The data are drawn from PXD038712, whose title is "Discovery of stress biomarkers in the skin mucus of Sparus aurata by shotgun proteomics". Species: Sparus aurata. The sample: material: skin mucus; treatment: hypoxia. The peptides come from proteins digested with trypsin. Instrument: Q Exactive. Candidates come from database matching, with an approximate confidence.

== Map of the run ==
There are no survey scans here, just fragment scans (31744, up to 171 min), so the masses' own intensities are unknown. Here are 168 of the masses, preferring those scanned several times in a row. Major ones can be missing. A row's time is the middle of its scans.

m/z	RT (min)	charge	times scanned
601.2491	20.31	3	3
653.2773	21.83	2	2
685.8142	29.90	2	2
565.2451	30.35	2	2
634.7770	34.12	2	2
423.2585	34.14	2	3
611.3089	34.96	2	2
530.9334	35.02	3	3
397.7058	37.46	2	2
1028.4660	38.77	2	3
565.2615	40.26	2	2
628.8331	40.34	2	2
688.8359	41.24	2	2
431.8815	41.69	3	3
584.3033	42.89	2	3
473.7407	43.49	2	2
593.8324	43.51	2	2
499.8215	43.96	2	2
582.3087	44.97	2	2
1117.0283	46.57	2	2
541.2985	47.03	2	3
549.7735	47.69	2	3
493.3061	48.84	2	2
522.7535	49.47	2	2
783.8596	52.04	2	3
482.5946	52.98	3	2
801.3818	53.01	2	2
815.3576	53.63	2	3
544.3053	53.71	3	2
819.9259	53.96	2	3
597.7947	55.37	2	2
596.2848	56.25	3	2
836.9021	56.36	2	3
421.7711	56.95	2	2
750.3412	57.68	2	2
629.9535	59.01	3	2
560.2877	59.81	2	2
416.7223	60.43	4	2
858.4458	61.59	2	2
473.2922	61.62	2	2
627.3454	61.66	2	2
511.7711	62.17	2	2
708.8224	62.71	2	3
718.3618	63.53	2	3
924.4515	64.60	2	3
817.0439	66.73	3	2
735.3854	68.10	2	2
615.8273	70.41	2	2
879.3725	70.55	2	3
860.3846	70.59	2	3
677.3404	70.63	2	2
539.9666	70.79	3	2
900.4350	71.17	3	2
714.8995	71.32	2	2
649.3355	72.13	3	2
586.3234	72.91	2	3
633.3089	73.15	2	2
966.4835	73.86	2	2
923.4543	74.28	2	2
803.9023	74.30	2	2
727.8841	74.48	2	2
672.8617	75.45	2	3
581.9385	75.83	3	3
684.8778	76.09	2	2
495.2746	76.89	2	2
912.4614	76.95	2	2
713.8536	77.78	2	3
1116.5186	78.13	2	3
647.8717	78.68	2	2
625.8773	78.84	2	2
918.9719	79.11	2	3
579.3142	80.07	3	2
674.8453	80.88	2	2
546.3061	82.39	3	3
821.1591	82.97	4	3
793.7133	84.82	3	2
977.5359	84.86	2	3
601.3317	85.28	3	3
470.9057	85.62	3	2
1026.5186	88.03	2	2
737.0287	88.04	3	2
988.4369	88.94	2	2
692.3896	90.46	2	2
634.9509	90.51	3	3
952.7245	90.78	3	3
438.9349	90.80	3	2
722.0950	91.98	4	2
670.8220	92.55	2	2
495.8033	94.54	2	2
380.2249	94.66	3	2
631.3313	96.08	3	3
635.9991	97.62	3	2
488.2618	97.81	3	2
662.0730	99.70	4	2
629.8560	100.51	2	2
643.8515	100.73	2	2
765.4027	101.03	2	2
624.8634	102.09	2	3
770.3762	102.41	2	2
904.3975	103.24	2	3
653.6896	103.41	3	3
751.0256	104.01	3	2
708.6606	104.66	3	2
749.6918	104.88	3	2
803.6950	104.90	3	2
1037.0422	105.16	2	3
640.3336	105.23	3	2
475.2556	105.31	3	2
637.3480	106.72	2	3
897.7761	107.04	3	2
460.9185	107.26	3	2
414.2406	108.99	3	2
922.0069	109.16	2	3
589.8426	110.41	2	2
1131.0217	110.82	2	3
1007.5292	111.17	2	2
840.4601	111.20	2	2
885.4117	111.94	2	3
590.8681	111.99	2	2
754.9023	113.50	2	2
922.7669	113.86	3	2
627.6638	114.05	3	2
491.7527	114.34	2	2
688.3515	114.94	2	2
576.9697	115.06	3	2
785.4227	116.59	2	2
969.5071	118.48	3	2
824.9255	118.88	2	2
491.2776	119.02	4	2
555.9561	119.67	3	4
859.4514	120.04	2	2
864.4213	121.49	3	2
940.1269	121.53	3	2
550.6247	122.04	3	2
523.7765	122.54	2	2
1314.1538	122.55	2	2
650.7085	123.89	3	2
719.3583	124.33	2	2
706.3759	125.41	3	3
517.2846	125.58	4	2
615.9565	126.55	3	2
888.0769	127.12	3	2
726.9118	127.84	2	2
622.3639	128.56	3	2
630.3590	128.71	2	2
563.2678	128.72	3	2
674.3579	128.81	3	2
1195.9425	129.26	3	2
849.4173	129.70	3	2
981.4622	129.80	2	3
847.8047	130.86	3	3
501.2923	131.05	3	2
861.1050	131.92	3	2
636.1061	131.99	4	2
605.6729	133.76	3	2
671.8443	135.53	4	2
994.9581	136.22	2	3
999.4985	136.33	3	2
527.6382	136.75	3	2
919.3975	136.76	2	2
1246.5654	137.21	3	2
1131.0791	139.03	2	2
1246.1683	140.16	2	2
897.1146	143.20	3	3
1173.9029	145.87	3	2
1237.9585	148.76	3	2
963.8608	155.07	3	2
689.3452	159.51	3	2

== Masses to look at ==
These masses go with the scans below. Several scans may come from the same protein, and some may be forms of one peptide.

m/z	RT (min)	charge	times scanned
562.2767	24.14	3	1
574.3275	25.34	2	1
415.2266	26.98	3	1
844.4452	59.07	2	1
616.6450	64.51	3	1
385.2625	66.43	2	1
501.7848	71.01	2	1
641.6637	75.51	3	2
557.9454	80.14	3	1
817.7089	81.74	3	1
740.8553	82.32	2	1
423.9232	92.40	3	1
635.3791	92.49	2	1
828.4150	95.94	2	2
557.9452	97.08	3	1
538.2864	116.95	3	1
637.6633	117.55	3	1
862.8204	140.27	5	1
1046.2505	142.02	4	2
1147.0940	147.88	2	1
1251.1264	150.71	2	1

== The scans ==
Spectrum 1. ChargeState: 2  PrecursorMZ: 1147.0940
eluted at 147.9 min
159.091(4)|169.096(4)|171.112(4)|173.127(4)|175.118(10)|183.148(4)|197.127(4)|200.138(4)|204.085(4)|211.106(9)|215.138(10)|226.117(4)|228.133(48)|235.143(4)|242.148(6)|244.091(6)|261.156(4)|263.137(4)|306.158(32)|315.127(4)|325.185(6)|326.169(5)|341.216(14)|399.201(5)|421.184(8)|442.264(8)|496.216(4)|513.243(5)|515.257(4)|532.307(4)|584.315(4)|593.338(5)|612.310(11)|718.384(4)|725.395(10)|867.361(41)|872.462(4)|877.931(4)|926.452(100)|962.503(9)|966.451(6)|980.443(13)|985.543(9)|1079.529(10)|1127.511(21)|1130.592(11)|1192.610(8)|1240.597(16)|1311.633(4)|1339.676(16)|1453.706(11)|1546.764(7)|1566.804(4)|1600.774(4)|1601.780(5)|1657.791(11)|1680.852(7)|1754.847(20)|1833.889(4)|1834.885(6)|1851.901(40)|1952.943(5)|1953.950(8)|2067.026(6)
Fragment assignments: 175.118 -> y1 | 197.127 -> int IT-H2O | 200.138 -> a2 | 211.106 -> b2-NH3 | 215.138 -> int IT | 228.133 -> b2 | 242.148 -> int QI | 261.156 -> int IF | 306.158 -> y2 | 341.216 -> b3 | 399.201 -> int PPGF | 421.184 -> y3 | 442.264 -> b4 | 513.243 -> int PPGFN | 515.257 -> int PGFNV | 612.310 -> int PPGFNV | 867.361 -> y7 | 877.931 -> y15²⁺ | 926.452 -> y16²⁺ | 980.443 -> y8 | 1127.511 -> y9 | 1240.597 -> y10 | 1453.706 -> y12 | 1600.774 -> y13 | 1601.780 -> y13 13C | 1657.791 -> y14 | 1754.847 -> y15 | 1833.889 -> y16-H2O | 1834.885 -> y16-NH3 | 1851.901 -> y16 | 1952.943 -> y17 | 1953.950 -> y17 13C
Best hit: VQITPPGFNVIFLPYADDMR, probability 90%
Source protein: DNA helicase (XRCC6, A0A671TZ73)

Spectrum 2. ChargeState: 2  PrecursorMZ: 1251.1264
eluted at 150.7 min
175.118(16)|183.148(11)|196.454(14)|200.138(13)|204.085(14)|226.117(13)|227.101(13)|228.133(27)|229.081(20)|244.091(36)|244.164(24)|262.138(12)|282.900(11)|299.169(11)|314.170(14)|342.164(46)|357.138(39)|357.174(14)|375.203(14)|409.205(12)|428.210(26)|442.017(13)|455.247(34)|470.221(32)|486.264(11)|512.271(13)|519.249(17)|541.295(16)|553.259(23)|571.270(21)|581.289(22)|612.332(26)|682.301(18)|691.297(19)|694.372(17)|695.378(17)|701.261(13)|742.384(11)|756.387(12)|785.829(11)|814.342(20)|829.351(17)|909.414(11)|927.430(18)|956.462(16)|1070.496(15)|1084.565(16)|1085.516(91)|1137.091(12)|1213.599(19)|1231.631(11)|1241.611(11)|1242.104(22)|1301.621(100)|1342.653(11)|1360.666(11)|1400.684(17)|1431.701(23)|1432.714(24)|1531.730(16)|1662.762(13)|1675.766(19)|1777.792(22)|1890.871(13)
Fragment assignments: 200.138 -> a2 | 228.133 -> b2 | 244.164 -> y2 | 357.174 -> b3 | 428.210 -> b4 | 541.295 -> b5 | 612.332 -> b6 | 1241.611 -> prec-H2O²⁺ | 1242.104 -> prec-NH3²⁺
Best hit: NLEALALDM(+15.99)MVPEETEDLILPK via the M+1 peak, probability 20% or NLEALALDMM(+15.99)VPEETEDLILPK via the M+1 peak, probability 15%
The peaks do not settle the modification site.
Source protein: DNA helicase (XRCC6, A0A671TZ73), if the peptide is right

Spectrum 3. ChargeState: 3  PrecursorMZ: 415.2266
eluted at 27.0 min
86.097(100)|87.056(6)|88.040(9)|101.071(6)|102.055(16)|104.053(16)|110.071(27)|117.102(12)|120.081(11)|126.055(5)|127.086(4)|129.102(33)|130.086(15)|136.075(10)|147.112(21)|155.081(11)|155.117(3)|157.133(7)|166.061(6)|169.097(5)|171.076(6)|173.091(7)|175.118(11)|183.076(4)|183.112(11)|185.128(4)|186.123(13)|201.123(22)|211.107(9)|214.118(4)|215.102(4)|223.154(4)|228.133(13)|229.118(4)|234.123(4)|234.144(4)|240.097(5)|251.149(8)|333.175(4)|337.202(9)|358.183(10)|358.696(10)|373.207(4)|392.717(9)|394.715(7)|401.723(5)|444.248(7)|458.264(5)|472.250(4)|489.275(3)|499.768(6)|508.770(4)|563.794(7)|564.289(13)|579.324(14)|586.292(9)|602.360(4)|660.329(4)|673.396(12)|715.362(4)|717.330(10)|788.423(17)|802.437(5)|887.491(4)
Fragment assignments: 86.097 -> imm. L/I | 88.040 -> imm. D | 101.071 -> imm. Q | 102.055 -> imm. E | 129.102 -> y1-H2O | 130.086 -> y1-NH3 | 147.112 -> y1 | 157.133 -> int AL-CO | 185.128 -> int AL | 201.123 -> int EV-CO | 211.107 -> b2-NH3 | 215.102 -> int VD | 228.133 -> b2 | 229.118 -> int EV | 333.175 -> y3 | 337.202 -> y6²⁺ | 394.715 -> y7²⁺ | 444.248 -> y8²⁺ | 472.250 -> y4-NH3 | 489.275 -> y4 | 499.768 -> y9-H2O²⁺ | 508.770 -> y9²⁺ | 563.794 -> y10-H2O²⁺ | 564.289 -> y10-NH3²⁺ | 602.360 -> y5 | 673.396 -> y6 | 788.423 -> y7 | 887.491 -> y8
Best hit: VQEVDALRGEK, probability 99%
Source protein: DNA helicase (XRCC6, A0A671TZ73)

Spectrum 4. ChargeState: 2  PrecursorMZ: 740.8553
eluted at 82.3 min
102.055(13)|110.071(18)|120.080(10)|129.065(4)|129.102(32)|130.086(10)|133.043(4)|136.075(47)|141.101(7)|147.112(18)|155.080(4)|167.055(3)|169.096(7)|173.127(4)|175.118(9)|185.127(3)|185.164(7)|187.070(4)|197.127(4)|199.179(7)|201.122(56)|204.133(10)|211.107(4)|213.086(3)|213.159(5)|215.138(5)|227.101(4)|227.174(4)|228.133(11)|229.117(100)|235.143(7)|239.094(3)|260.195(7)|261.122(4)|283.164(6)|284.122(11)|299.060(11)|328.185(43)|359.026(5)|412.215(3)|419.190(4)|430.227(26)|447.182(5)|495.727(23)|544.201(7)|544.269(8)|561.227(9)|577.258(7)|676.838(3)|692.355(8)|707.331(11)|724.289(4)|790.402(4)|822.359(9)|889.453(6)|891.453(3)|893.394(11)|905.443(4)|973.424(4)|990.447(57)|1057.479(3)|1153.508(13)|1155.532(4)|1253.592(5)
Fragment assignments: 102.055 -> imm. E | 129.102 -> y1-H2O | 130.086 -> y1-NH3 | 136.075 -> imm. Y | 141.101 -> int PA-CO | 147.112 -> y1 | 169.096 -> int PA | 185.164 -> int LV-CO | 187.070 -> int AD | 201.122 -> a2 | 204.133 -> y2 | 211.107 -> b2-H2O | 213.159 -> int LV | 227.101 -> int PE | 229.117 -> b2 | 261.122 -> int YP | 284.122 -> int PAD | 328.185 -> b3 | 412.215 -> y4-H2O | 430.227 -> y4 | 447.182 -> int YPAD | 495.727 -> y9²⁺ | 544.269 -> y5 | 561.227 -> int PADYN | 577.258 -> y10²⁺ | 707.331 -> y6 | 822.359 -> y7 | 893.394 -> y8 | 973.424 -> y9-NH3 | 990.447 -> y9 | 1153.508 -> y10
Best hit: DLVYPADYNPEGK, probability 99%
Source protein: DNA helicase (XRCC6, A0A671TZ73)

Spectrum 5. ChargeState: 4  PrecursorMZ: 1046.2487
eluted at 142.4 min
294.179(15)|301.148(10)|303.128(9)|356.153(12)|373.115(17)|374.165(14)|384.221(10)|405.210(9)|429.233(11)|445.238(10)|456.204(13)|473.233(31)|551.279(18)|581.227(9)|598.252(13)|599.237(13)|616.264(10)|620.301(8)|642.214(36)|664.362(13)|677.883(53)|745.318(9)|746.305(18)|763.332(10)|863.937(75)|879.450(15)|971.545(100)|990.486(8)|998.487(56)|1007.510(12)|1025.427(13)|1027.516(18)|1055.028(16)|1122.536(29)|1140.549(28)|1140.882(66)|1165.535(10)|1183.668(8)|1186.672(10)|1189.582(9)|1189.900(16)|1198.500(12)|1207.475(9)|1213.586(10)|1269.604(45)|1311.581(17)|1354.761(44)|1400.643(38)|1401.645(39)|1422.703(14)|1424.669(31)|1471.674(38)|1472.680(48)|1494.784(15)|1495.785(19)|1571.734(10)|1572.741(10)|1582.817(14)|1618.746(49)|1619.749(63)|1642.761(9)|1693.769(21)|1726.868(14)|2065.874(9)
Fragment assignments: 303.128 -> b3 | 373.115 -> int DPC(+57.02) | 384.221 -> int PASK | 405.210 -> y3 | 429.233 -> y8-NH3²⁺ | 598.252 -> b7-H2O | 599.237 -> b7-NH3 | 616.264 -> b7 | 642.214 -> int PGDPC(+57.02)D | 677.883 -> y13²⁺ | 745.318 -> b8-H2O | 746.305 -> b8-NH3 | 763.332 -> b8 | 863.937 -> y16²⁺ | 971.545 -> y9 | 998.487 -> y19²⁺ | 1055.028 -> y20²⁺ | 1140.549 -> y30³⁺ | 1140.882 -> y30³⁺ 13C | 1186.672 -> y11 | 1354.761 -> y13 | 1726.868 -> y16
Best hit: SNTGGQAFPQC(+57.02)VFDHWQILPGDPC(+57.02)DPASKPGIVVTETR, probability 90%
Source protein: Elongation factor 2 (EEF2, A0A671UK57)

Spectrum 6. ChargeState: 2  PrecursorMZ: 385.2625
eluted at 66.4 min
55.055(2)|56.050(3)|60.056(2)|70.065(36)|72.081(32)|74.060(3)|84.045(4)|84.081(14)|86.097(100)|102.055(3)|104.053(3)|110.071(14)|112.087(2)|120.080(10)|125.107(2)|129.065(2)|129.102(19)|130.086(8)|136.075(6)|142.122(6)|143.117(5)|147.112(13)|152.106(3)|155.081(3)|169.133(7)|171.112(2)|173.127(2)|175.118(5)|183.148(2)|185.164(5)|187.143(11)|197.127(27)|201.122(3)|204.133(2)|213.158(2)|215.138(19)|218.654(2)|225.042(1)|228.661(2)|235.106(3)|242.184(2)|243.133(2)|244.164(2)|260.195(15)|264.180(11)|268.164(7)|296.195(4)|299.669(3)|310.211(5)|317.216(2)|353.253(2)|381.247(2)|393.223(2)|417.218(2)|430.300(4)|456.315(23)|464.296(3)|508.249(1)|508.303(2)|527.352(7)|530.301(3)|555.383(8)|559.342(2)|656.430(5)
Fragment assignments: 70.065 -> imm. P | 72.081 -> imm. V | 74.060 -> imm. T | 84.081 -> imm. K-NH3 | 86.097 -> imm. L/I | 129.102 -> y1-H2O | 130.086 -> y1-NH3 | 147.112 -> y1 | 173.127 -> int TV-CO | 185.164 -> int VL-CO | 187.143 -> a2 | 197.127 -> b2-H2O | 201.122 -> int TV | 213.158 -> int VL | 215.138 -> b2 | 228.661 -> y4²⁺ | 242.184 -> y2-H2O | 260.195 -> y2 | 296.195 -> b3-H2O | 310.211 -> int PVL | 456.315 -> y4 | 555.383 -> y5 | 656.430 -> y6
Best hit: LTVPVLK, probability 80%
Source protein: DNA helicase (XRCC6, A0A671TZ73), if the peptide is right

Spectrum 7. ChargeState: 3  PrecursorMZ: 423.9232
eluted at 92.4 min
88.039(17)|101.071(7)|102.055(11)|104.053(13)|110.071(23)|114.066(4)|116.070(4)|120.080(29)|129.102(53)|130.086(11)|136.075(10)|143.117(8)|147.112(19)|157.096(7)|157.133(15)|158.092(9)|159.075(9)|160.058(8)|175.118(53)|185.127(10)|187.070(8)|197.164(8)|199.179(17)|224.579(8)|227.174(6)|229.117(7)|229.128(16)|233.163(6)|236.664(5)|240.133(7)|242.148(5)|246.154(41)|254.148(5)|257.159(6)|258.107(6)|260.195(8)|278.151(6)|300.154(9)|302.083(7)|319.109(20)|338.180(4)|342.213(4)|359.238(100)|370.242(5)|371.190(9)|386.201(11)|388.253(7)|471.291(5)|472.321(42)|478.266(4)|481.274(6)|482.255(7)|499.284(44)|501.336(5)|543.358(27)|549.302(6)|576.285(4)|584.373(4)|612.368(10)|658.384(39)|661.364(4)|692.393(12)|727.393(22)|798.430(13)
Fragment assignments: 88.039 -> imm. D | 101.071 -> imm. Q | 102.055 -> imm. E | 120.080 -> b2-H2O²⁺ | 157.133 -> int AL-CO | 158.092 -> y1-NH3 | 159.075 -> int DA-CO | 175.118 -> y1 | 185.127 -> int AL | 187.070 -> int DA | 199.179 -> int LI-CO | 227.174 -> int LI | 229.117 -> int ID | 229.128 -> y2-NH3 | 236.664 -> y4²⁺ | 240.133 -> b2-NH3 | 246.154 -> y2 | 257.159 -> b2 | 258.107 -> int QE | 300.154 -> int IDA | 342.213 -> y3-NH3 | 359.238 -> y3 | 371.190 -> int QEL | 386.201 -> b3 | 471.291 -> a4 | 472.321 -> y4 | 481.274 -> b4-H2O | 482.255 -> b4-NH3 | 499.284 -> b4 | 543.358 -> y5 | 584.373 -> a5 | 612.368 -> b5 | 658.384 -> y6 | 727.393 -> b6 | 798.430 -> b7
Best hit: KQELIDALIAR, probability 99%
Source protein: DNA helicase (XRCC6, A0A671TZ73)

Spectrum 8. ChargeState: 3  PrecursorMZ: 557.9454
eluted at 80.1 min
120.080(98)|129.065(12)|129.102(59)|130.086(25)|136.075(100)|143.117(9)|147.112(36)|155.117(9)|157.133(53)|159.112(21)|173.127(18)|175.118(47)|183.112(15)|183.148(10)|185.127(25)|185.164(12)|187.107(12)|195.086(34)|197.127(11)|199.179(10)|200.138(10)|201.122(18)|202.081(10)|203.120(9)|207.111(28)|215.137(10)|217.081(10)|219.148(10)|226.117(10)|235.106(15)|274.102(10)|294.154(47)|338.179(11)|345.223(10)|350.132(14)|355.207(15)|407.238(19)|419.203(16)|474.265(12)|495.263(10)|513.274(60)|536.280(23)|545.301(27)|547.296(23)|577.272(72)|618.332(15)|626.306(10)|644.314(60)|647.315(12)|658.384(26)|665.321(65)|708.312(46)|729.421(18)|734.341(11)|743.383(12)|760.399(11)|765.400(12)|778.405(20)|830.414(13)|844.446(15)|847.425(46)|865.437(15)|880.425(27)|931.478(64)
Fragment assignments: 175.118 -> y1 | 195.086 -> b2 | 294.154 -> b3 | 355.207 -> y3-CH4SO | 407.238 -> b4 | 419.203 -> y3 | 513.274 -> y5-CH4SO | 536.280 -> b5 | 577.272 -> y5 | 644.314 -> y6-CH4SO | 647.315 -> b6-H2O | 665.321 -> b6 | 708.312 -> y6 | 743.383 -> y7-CH4SO | 760.399 -> b7-H2O | 778.405 -> b7 | 830.414 -> y8-CH4SO | 847.425 -> b8-H2O | 865.437 -> b8
Best hit: GHVIEEISVMGTPM(+15.99)R, probability 99%
Source protein: Elongation factor 2 (EEF2, A0A671UK57)

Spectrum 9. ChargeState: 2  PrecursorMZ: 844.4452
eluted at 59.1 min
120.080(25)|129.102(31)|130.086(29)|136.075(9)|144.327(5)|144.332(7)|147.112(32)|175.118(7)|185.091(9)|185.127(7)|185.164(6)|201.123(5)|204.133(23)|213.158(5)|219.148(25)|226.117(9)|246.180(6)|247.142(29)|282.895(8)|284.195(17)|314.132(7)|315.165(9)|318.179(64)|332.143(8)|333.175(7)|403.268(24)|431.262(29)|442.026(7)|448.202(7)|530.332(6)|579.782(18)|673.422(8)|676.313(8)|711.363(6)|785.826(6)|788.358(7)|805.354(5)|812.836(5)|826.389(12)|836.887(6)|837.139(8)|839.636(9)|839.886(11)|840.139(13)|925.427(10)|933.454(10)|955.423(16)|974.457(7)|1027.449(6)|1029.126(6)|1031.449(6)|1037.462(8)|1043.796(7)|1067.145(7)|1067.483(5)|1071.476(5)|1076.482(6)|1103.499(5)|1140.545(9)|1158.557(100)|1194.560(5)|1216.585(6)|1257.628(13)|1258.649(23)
Fragment assignments: 120.080 -> imm. F | 129.102 -> y1-H2O | 130.086 -> y1-NH3 | 147.112 -> y1 | 185.127 -> int AL | 185.164 -> int LV-CO | 204.133 -> y2 | 213.158 -> int LV | 219.148 -> a2 | 226.117 -> int PQ | 247.142 -> b2 | 284.195 -> int VAL | 315.165 -> y3-H2O | 318.179 -> b3 | 333.175 -> y3 | 403.268 -> a4 | 431.262 -> b4 | 448.202 -> y4 | 530.332 -> b5 | 579.782 -> y10²⁺ | 676.313 -> y6 | 711.363 -> int PQKEEV | 805.354 -> y7 | 933.454 -> y8 | 1140.545 -> y10-H2O | 1158.557 -> y10 | 1257.628 -> y11
Best hit: FVALVPQKEEVDEGK, probability 99%
Source protein: DNA helicase (XRCC6, A0A671TZ73)

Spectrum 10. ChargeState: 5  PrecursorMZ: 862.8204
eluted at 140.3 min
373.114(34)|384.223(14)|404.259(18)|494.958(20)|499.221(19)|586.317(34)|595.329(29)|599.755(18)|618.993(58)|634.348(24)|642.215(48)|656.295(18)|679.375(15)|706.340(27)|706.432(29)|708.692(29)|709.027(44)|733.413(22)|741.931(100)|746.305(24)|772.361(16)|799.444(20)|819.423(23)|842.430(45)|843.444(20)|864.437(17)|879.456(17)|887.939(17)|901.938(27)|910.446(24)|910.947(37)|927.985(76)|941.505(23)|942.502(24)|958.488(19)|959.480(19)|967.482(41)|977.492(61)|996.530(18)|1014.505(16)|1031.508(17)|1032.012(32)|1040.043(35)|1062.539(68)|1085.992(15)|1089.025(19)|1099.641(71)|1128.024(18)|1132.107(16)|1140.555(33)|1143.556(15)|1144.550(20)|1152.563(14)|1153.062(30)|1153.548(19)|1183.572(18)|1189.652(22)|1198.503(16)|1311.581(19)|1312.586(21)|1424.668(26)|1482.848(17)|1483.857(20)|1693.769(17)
Compared with scan 5, the neutral mass is about 128.10 Da heavier. Moved by the same mass, divided by the ion's charge: scan 5's y9 to 1099.641 (y10 here), y13 to 1482.848 (y14 here), y13²⁺ to 741.931 (y14²⁺ here), y16²⁺ to 927.985 (y17²⁺ here), y19²⁺ to 1062.539 (y20²⁺ here).
Fragment assignments: 373.114 -> int DPC(+57.02) | 384.223 -> int PASK | 404.259 -> y3 | 494.958 -> y14³⁺ | 618.993 -> y17³⁺ | 634.348 -> y5 | 642.215 -> int PGDPC(+57.02)D | 708.692 -> y20³⁺ | 709.027 -> y20³⁺ 13C | 733.413 -> y6 | 741.931 -> y14²⁺ | 746.305 -> b8-NH3 | 799.444 -> y15²⁺ | 879.456 -> y16²⁺ | 927.985 -> y17²⁺ | 1062.539 -> y20²⁺ | 1099.641 -> y10 | 1482.848 -> y14 | 1483.857 -> y14 13C
Best hit: SNTGGQAFPQC(+57.02)VFDHWQILPGDPC(+57.02)DPASKPGIVVTETRK, probability 60%
Source protein: Elongation factor 2 (EEF2, A0A671UK57), if the peptide is right
Likely co-fragmented peptide: ENLLDEHGSIALRQDQIENQYGTLMELGEK, charge 4, m/z 861.67; its peaks: 706.340 -> y6 | 819.423 -> y7 | 977.492 -> y9 | 1140.555 -> y10

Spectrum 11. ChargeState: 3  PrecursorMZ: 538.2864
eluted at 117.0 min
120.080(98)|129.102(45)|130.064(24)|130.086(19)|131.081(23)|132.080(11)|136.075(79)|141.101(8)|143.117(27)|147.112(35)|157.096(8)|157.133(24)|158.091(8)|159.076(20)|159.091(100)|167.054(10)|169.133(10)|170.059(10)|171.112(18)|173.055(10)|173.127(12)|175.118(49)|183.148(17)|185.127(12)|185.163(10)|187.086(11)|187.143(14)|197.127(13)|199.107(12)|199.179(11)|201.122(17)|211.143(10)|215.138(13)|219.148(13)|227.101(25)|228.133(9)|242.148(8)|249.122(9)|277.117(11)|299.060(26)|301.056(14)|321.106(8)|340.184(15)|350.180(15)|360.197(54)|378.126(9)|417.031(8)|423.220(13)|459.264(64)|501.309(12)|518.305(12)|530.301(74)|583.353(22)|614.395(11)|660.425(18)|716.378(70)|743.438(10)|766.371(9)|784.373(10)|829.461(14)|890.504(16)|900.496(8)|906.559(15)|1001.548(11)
Fragment assignments: 131.081 -> a2 | 158.091 -> y1-NH3 | 159.076 -> b2 | 159.091 -> imm. W | 175.118 -> y1 | 228.133 -> int AVG | 340.184 -> int PEL | 350.180 -> y6-NH3²⁺ | 360.197 -> y3 | 459.264 -> y4 | 530.301 -> y5 | 716.378 -> y6 | 766.371 -> b8-H2O | 784.373 -> b8 | 829.461 -> y7 | 900.496 -> y8 | 1001.548 -> y9
Best hit: SANPELTAIWAVGQR, probability 99%
Source protein: COP9 signalosome complex subunit 8 (cops8, A0A671VEK4)

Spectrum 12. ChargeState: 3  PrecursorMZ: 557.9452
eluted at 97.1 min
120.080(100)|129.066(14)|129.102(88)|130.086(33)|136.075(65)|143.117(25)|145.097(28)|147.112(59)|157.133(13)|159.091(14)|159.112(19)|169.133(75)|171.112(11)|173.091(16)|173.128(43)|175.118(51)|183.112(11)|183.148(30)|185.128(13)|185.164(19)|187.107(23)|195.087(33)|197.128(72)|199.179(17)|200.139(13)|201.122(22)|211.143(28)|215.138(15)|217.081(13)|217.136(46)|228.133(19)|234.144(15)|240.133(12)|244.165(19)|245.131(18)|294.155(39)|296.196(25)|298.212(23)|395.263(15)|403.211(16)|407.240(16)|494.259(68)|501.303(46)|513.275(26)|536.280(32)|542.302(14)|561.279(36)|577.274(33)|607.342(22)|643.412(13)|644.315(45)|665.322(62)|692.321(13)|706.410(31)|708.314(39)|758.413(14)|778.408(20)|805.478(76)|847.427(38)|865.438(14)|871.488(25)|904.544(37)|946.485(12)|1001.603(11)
The same precursor as scan 8, but 17 min later. A modification may sit on another residue here, which would move the fragments between the two sites. The peaks in common include that scan's b3, b4, b5, b6, b7, b8, y1 and y6.
Fragment assignments: 175.118 -> y1 | 195.087 -> b2 | 294.155 -> b3 | 403.211 -> y3 | 407.240 -> b4 | 536.280 -> b5 | 561.279 -> y5 | 644.315 -> y6-CH4SO | 665.322 -> b6 | 708.314 -> y6 | 778.408 -> b7 | 847.427 -> b8-H2O | 865.438 -> b8
Best hit: GHVIEEISVM(+15.99)GTPMR, probability 98%
Source protein: Elongation factor 2 (EEF2, A0A671UK57)

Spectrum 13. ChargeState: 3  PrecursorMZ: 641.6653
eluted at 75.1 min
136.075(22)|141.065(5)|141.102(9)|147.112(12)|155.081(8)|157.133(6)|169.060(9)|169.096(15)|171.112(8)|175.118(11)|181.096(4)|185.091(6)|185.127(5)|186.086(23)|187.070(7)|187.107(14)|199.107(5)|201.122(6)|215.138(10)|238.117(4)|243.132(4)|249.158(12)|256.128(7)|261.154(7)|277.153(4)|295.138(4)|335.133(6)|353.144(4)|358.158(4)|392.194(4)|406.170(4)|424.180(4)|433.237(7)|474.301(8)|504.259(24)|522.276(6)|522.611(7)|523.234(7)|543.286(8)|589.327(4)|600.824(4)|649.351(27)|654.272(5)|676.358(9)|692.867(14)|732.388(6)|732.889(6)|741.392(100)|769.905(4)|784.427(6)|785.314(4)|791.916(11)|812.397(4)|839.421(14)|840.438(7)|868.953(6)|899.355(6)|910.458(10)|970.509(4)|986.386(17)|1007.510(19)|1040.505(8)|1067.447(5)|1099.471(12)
Fragment assignments: 169.060 -> b2-H2O | 175.118 -> y1 | 187.070 -> b2 | 238.117 -> int GPT-H2O | 256.128 -> int GPT | 392.194 -> y3-NH3 | 424.180 -> b5-H2O | 600.824 -> y11²⁺ | 649.351 -> y12²⁺ | 692.867 -> y13²⁺ | 732.388 -> y14-H2O²⁺ | 732.889 -> y14-H2O²⁺ 13C | 741.392 -> y14²⁺ | 791.916 -> y15²⁺ | 840.438 -> y16²⁺ | 868.953 -> y17²⁺ | 970.509 -> y8-NH3
Best hit: ADGPTPSPAAAPDRLPFSR, probability 90%
Source protein: D-2-hydroxyglutarate dehydrogenase, mitochondrial (D2HGDH, A0A671YKE4)

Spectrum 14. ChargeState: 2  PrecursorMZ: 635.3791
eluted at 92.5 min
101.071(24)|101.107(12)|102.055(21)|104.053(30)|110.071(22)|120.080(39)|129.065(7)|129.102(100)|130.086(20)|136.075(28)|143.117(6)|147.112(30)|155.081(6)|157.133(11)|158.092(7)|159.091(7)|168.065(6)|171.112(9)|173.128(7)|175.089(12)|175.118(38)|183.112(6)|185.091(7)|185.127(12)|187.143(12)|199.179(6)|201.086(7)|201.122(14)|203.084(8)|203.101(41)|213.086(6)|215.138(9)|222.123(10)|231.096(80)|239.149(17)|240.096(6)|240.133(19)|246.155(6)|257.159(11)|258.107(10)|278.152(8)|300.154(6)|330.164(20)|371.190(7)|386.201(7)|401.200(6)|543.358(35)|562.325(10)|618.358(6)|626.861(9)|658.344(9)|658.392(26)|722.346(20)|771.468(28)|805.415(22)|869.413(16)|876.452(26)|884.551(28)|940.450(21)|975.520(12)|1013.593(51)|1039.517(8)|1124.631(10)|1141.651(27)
Same neutral mass as scan 7, in a different charge state and at about the same time. The peaks in common include scan 7's b2, b3, y1, y2 and y5.
Fragment assignments: 101.071 -> imm. Q | 101.107 -> a1 | 102.055 -> imm. E | 158.092 -> y1-NH3 | 175.118 -> y1 | 239.149 -> b2-H2O | 240.133 -> b2-NH3 | 246.155 -> y2 | 257.159 -> b2 | 300.154 -> int IDA | 371.190 -> int QEL | 386.201 -> b3 | 543.358 -> y5 | 562.325 -> y10-H2O²⁺ | 626.861 -> prec-NH3²⁺ | 771.468 -> y7 | 884.551 -> y8 | 1013.593 -> y9 | 1124.631 -> y10-NH3 | 1141.651 -> y10
Best hit: KQELIDALIAR, probability 99%
Source protein: DNA helicase (XRCC6, A0A671TZ73)

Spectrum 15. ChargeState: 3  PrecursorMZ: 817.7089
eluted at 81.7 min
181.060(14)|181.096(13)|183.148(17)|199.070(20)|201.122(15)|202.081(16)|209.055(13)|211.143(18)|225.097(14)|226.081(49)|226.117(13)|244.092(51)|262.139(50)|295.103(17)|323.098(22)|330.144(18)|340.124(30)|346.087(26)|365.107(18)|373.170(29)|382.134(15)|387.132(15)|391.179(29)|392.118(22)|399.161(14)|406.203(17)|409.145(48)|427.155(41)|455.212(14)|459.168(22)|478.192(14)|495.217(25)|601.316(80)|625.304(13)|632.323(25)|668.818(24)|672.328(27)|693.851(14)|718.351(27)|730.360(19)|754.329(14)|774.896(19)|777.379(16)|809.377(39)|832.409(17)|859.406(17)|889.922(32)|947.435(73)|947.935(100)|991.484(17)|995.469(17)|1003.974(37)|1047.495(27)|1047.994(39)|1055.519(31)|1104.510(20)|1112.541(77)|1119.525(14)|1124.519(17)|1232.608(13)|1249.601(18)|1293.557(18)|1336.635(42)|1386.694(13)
Fragment assignments: 183.148 -> int PI-CO | 201.122 -> int SL | 202.081 -> int NS | 211.143 -> int PI | 225.097 -> int SH | 226.081 -> b2-H2O | 244.092 -> b2 | 262.139 -> y2 | 340.124 -> b3-H2O | 346.087 -> int DDD | 373.170 -> y3-H2O | 391.179 -> y3 | 427.155 -> b4-H2O | 455.212 -> int PVEE | 459.168 -> int LDDD | 601.316 -> y5 | 625.304 -> y11²⁺ | 668.818 -> y12²⁺ | 718.351 -> y13²⁺ | 730.360 -> y6 | 774.896 -> y14²⁺ | 832.409 -> y15²⁺ | 859.406 -> y7 | 889.922 -> y16²⁺ | 947.435 -> y17²⁺ | 947.935 -> y17²⁺ 13C | 995.469 -> y18-NH3²⁺ | 1003.974 -> y18²⁺ | 1047.495 -> y19²⁺ | 1047.994 -> y19²⁺ 13C | 1055.519 -> y9 | 1104.510 -> y20²⁺ | 1112.541 -> y10 | 1249.601 -> y11 | 1336.635 -> y12
Best hit: ENNSLDDDIVSHGPVEEPIEDK, probability 99%
Source protein: Sarcolemmal membrane-associated protein (SLMAP, A0A671XU84)

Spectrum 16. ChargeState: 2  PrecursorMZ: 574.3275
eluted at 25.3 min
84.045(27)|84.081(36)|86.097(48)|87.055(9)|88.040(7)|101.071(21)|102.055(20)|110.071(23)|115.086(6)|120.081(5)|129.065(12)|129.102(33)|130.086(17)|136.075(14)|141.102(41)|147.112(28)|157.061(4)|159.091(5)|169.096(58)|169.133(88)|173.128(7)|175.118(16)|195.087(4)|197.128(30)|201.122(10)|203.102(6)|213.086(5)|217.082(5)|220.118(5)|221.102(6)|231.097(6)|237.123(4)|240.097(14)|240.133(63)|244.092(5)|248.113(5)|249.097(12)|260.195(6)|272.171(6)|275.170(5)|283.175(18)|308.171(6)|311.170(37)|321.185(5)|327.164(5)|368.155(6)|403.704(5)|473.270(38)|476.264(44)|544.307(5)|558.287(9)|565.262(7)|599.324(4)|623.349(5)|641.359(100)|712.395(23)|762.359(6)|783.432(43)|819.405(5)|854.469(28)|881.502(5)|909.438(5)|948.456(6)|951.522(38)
Fragment assignments: 84.081 -> imm. K-NH3 | 101.071 -> int GA-CO | 129.065 -> int GA | 129.102 -> y1-H2O | 130.086 -> y1-NH3 | 141.102 -> int PA-CO | 147.112 -> y1 | 169.096 -> int PA | 169.133 -> a2 | 197.128 -> b2 | 201.122 -> y2-NH3 | 240.133 -> int PAA | 275.170 -> y3 | 311.170 -> int PAAA | 321.185 -> y7²⁺ | 327.164 -> int APTG | 473.270 -> y5 | 476.264 -> y11²⁺ | 544.307 -> y6 | 623.349 -> y7-H2O | 641.359 -> y7 | 712.395 -> y8 | 783.432 -> y9 | 854.469 -> y10 | 951.522 -> y11
Best hit: PVPAAAPAPTGAK, probability 99%
Source protein: WD repeat-containing protein 11 (WDR11, A0A671XGM0)

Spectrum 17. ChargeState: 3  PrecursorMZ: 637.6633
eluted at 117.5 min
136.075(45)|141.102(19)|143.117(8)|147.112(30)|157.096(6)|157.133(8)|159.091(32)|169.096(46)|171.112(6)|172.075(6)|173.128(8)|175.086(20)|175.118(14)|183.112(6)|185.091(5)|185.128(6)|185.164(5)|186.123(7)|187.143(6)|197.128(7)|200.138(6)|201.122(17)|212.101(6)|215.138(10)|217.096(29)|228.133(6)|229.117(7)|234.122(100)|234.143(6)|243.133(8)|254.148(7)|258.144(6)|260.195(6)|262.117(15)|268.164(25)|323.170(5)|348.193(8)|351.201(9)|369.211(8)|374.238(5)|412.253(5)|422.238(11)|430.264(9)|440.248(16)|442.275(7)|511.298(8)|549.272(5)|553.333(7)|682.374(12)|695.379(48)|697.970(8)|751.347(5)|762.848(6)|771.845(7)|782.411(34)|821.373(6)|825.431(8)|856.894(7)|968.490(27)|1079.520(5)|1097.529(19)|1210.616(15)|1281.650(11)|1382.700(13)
Fragment assignments: 141.102 -> int PA-CO | 143.117 -> int AV-CO | 147.112 -> y1 | 157.096 -> int SP-CO | 157.133 -> int AL-CO | 159.091 -> imm. W | 169.096 -> int PA | 171.112 -> int AV | 173.128 -> int VT-CO | 183.112 -> int VT-H2O | 185.091 -> int SP | 185.128 -> int AL | 200.138 -> int NL-CO | 201.122 -> int VT | 215.138 -> int LE-CO | 228.133 -> int NL | 234.122 -> a2 | 243.133 -> int LE | 260.195 -> y2 | 262.117 -> b2 | 268.164 -> int PAV | 348.193 -> y6²⁺ | 369.211 -> int PAVT | 374.238 -> y3 | 440.248 -> int PAVTA | 511.298 -> y4 | 549.272 -> y9²⁺ | 553.333 -> int PAVTAL | 695.379 -> y6 | 782.411 -> y7 | 825.431 -> y15²⁺ | 968.490 -> y8 | 1079.520 -> y9-H2O | 1097.529 -> y9 | 1210.616 -> y10 | 1281.650 -> y11 | 1382.700 -> y12
Best hit: NFPAVTALEWSPSHNLK, probability 99%
Source protein: WD repeat-containing protein 11 (WDR11, A0A671XGM0)

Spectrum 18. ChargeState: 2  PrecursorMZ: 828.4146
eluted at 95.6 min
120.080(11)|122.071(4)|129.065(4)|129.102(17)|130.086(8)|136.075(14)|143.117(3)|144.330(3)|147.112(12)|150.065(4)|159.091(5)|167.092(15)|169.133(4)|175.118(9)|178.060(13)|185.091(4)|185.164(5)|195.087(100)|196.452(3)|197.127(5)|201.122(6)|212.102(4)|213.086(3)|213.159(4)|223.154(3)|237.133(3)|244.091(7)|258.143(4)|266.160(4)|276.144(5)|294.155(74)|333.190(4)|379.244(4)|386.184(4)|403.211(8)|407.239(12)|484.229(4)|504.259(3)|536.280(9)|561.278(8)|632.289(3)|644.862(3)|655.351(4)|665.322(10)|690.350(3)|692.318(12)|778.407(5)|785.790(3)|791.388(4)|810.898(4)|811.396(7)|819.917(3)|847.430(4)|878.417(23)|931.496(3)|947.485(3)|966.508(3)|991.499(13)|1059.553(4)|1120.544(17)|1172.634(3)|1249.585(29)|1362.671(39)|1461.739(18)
Against scan 12, this peptide measures about 16.00 Da lighter. Shared peaks include scan 12's b3, b4, b5, b6, b7, y1, y3 and y5. Moved by the same mass: scan 12's y6 to 692.318.
Fragment assignments: 167.092 -> a2 | 175.118 -> y1 | 185.164 -> int VI-CO | 195.087 -> b2 | 201.122 -> int IS | 213.159 -> int VI | 237.133 -> int HV | 266.160 -> a3 | 276.144 -> b3-H2O | 294.155 -> b3 | 379.244 -> a4 | 386.184 -> y3-NH3 | 403.211 -> y3 | 407.239 -> b4 | 504.259 -> y4 | 536.280 -> b5 | 561.278 -> y5 | 665.322 -> b6 | 692.318 -> y6 | 778.407 -> b7 | 791.388 -> y7 | 847.430 -> b8-H2O | 878.417 -> y8 | 991.499 -> y9 | 1120.544 -> y10 | 1249.585 -> y11 | 1362.671 -> y12 | 1461.739 -> y13
Best hit: GHVIEEISVMGTPMR, probability 99%
Source protein: Elongation factor 2 (EEF2, A0A671UK57)

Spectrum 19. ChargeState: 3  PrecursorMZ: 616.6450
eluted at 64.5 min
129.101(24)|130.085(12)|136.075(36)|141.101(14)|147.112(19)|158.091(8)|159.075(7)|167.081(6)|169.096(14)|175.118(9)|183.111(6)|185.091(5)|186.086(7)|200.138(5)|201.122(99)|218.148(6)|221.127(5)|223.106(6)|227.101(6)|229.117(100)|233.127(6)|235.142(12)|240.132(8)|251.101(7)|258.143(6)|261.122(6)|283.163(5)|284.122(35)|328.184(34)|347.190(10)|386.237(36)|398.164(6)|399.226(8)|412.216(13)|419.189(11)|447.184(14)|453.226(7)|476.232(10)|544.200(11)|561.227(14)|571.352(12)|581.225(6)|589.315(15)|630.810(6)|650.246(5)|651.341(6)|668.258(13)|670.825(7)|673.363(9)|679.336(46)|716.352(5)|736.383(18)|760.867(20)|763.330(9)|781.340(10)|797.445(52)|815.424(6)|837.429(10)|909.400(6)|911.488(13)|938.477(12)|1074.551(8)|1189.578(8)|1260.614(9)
Relative to scan 4, this peptide measures about 367.22 Da heavier. The peaks in common include scan 4's b2, b3 and y1. Shifted by that mass: scan 4's y2 to 571.352 (y6 here), y4 to 797.445 (y8 here), y5 to 911.488 (y9 here), y6 to 1074.551 (y10 here), y7 to 1189.578 (y11 here).
Fragment assignments: 129.101 -> y1-H2O | 130.085 -> y1-NH3 | 136.075 -> imm. Y | 141.101 -> int PA-CO | 147.112 -> y1 | 169.096 -> int PA | 200.138 -> y2-H2O | 201.122 -> a2 | 218.148 -> y2 | 227.101 -> int PE | 229.117 -> b2 | 233.127 -> int YP-CO | 240.132 -> int PAA | 261.122 -> int YP | 284.122 -> int PAD | 328.184 -> b3 | 386.237 -> y4 | 398.164 -> int NPEG | 399.226 -> y8²⁺ | 412.216 -> int PEGK | 447.184 -> int YPAD | 561.227 -> int PADYN | 571.352 -> y6 | 630.810 -> y12²⁺ | 670.825 -> y13-NH3²⁺ | 679.336 -> y13²⁺ | 760.867 -> y14²⁺ | 797.445 -> y8 | 911.488 -> y9 | 1074.551 -> y10 | 1189.578 -> y11 | 1260.614 -> y12
Best hit: DLVYPADYNPEGKPAAK, probability 99%
Source protein: DNA helicase (XRCC6, A0A671TZ73)

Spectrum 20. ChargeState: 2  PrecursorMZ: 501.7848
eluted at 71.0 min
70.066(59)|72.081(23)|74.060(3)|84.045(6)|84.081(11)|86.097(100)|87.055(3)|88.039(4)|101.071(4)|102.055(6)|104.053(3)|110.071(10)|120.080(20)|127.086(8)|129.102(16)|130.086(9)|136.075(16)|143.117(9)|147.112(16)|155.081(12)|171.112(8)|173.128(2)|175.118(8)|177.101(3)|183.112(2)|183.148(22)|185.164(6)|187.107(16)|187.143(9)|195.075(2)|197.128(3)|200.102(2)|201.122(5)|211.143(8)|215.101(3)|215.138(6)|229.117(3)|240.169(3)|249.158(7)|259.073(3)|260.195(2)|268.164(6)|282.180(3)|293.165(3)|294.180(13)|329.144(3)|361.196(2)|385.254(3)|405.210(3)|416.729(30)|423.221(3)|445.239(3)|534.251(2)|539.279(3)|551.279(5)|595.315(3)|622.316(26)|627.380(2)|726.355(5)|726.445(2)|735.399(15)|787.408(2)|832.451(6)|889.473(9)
Fragment assignments: 70.066 -> imm. P | 84.045 -> imm. E-H2O | 84.081 -> imm. K-NH3 | 86.097 -> imm. L/I | 101.071 -> imm. Q | 102.055 -> imm. E | 120.080 -> imm. F | 127.086 -> int GP-CO | 129.102 -> y1-H2O | 130.086 -> y1-NH3 | 143.117 -> a2 | 147.112 -> y1 | 155.081 -> int GP | 171.112 -> b2 | 183.148 -> int PL-CO | 200.102 -> int AQ | 211.143 -> int PL | 240.169 -> a3 | 268.164 -> b3 | 282.180 -> int PLA | 294.180 -> y2 | 329.144 -> int AQE | 405.210 -> y3-H2O | 416.729 -> y7²⁺ | 423.221 -> y3 | 445.239 -> y8²⁺ | 534.251 -> y4-NH3 | 539.279 -> int PLAQE | 551.279 -> y4 | 622.316 -> y5 | 735.399 -> y6 | 832.451 -> y7 | 889.473 -> y8
Best hit: LGPLAQEFK, probability 99%
Source protein: DNA helicase (XRCC6, A0A671TZ73)

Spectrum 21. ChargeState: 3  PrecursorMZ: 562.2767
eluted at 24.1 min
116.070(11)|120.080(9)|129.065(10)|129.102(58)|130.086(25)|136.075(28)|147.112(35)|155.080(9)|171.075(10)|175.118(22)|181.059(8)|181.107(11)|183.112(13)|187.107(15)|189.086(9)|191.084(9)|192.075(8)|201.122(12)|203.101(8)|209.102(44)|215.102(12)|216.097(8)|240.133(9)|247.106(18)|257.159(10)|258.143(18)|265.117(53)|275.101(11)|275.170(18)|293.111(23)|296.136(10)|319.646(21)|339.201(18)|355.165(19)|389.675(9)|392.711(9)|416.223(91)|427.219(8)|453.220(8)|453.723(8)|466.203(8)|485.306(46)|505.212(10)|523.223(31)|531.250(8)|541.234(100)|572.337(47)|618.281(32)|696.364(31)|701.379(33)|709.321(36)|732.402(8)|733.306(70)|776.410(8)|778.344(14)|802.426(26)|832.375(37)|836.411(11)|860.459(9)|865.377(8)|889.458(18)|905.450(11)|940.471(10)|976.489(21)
Fragment assignments: 129.102 -> y1-H2O | 130.086 -> y1-NH3 | 147.112 -> y1 | 155.080 -> int GP | 171.075 -> int ST-H2O | 181.107 -> a2 | 189.086 -> int ST | 209.102 -> b2 | 257.159 -> y2-H2O | 258.143 -> y2-NH3 | 275.170 -> y2 | 296.136 -> b3 | 319.646 -> b7²⁺ | 339.201 -> int PLQ | 355.165 -> b8²⁺ | 389.675 -> b9-H2O²⁺ | 392.711 -> y7-H2O²⁺ | 427.219 -> int ESPL | 466.203 -> b5-H2O | 485.306 -> y4 | 523.223 -> b6-H2O | 541.234 -> b6 | 572.337 -> y5 | 701.379 -> y6 | 709.321 -> b8 | 778.344 -> b9-H2O | 802.426 -> y7 | 865.377 -> b10-H2O | 889.458 -> y8 | 976.489 -> y9
Best hit: AHSSTGPASSTESPLQK, probability 99%
Source protein: Apoptotic chromatin condensation inducer 1b (acin1b, A0A671UR52)
Likely co-fragmented peptide: EYVDSDPSGR, charge 2, m/z 562.75; its peaks: 175.118 -> y1 | 293.111 -> b2 | 416.223 -> y4 | 531.250 -> y5 | 618.281 -> y6 | 733.306 -> y7 | 832.375 -> y8

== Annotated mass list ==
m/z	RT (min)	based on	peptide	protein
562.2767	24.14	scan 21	AHSSTGPASSTESPLQK	acin1b
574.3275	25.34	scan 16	PVPAAAPAPTGAK	WDR11
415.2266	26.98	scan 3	VQEVDALRGEK	XRCC6
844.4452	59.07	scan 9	FVALVPQKEEVDEGK	XRCC6
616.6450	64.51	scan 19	DLVYPADYNPEGKPAAK	XRCC6
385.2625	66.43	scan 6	LTVPVLK (uncertain)	XRCC6, if the peptide is right
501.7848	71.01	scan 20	LGPLAQEFK	XRCC6
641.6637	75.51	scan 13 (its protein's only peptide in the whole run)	ADGPTPSPAAAPDRLPFSR	D2HGDH (rests on one peptide)
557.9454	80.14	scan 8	GHVIEEISVMGTPM(+15.99)R	EEF2
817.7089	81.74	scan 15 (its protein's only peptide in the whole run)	ENNSLDDDIVSHGPVEEPIEDK	SLMAP (rests on one peptide)
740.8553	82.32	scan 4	DLVYPADYNPEGK	XRCC6
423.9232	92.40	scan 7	KQELIDALIAR	XRCC6
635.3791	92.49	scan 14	KQELIDALIAR	XRCC6
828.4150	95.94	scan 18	GHVIEEISVMGTPMR	EEF2
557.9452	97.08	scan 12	GHVIEEISVM(+15.99)GTPMR	EEF2
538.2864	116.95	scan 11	SANPELTAIWAVGQR	cops8
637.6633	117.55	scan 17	NFPAVTALEWSPSHNLK	WDR11
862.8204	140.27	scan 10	SNTGGQAFPQC(+57.02)VFDHWQILPGDPC(+57.02)DPASKPGIVVTETRK (uncertain)	EEF2, if the peptide is right
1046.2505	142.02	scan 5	SNTGGQAFPQC(+57.02)VFDHWQILPGDPC(+57.02)DPASKPGIVVTETR	EEF2
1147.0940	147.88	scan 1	VQITPPGFNVIFLPYADDMR	XRCC6
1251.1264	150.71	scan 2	NLEALALDM(+15.99)MVPEETEDLILPK via the M+1 peak (only a guess)	XRCC6, if the peptide is right

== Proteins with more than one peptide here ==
- Scans 1, 3, 4, 7, 9, 14, 19 and 20: 7 peptides of DNA helicase (XRCC6, A0A671TZ73). These scans cover residues 138-148, 432-466, 540-565 and 621-631 of its 634 residues. Scans 2 and 6 may belong here too.
- Scans 5, 8, 12 and 18: 2 peptides of Elongation factor 2 (EEF2, A0A671UK57). These scans cover residues 770-784 and 804-841 of its 860 residues. Scan 10 may belong here too.
- Scans 16 and 17: 2 peptides of WD repeat-containing protein 11 (WDR11, A0A671XGM0). These scans cover residues 215-227 and 610-626 of its 1243 residues.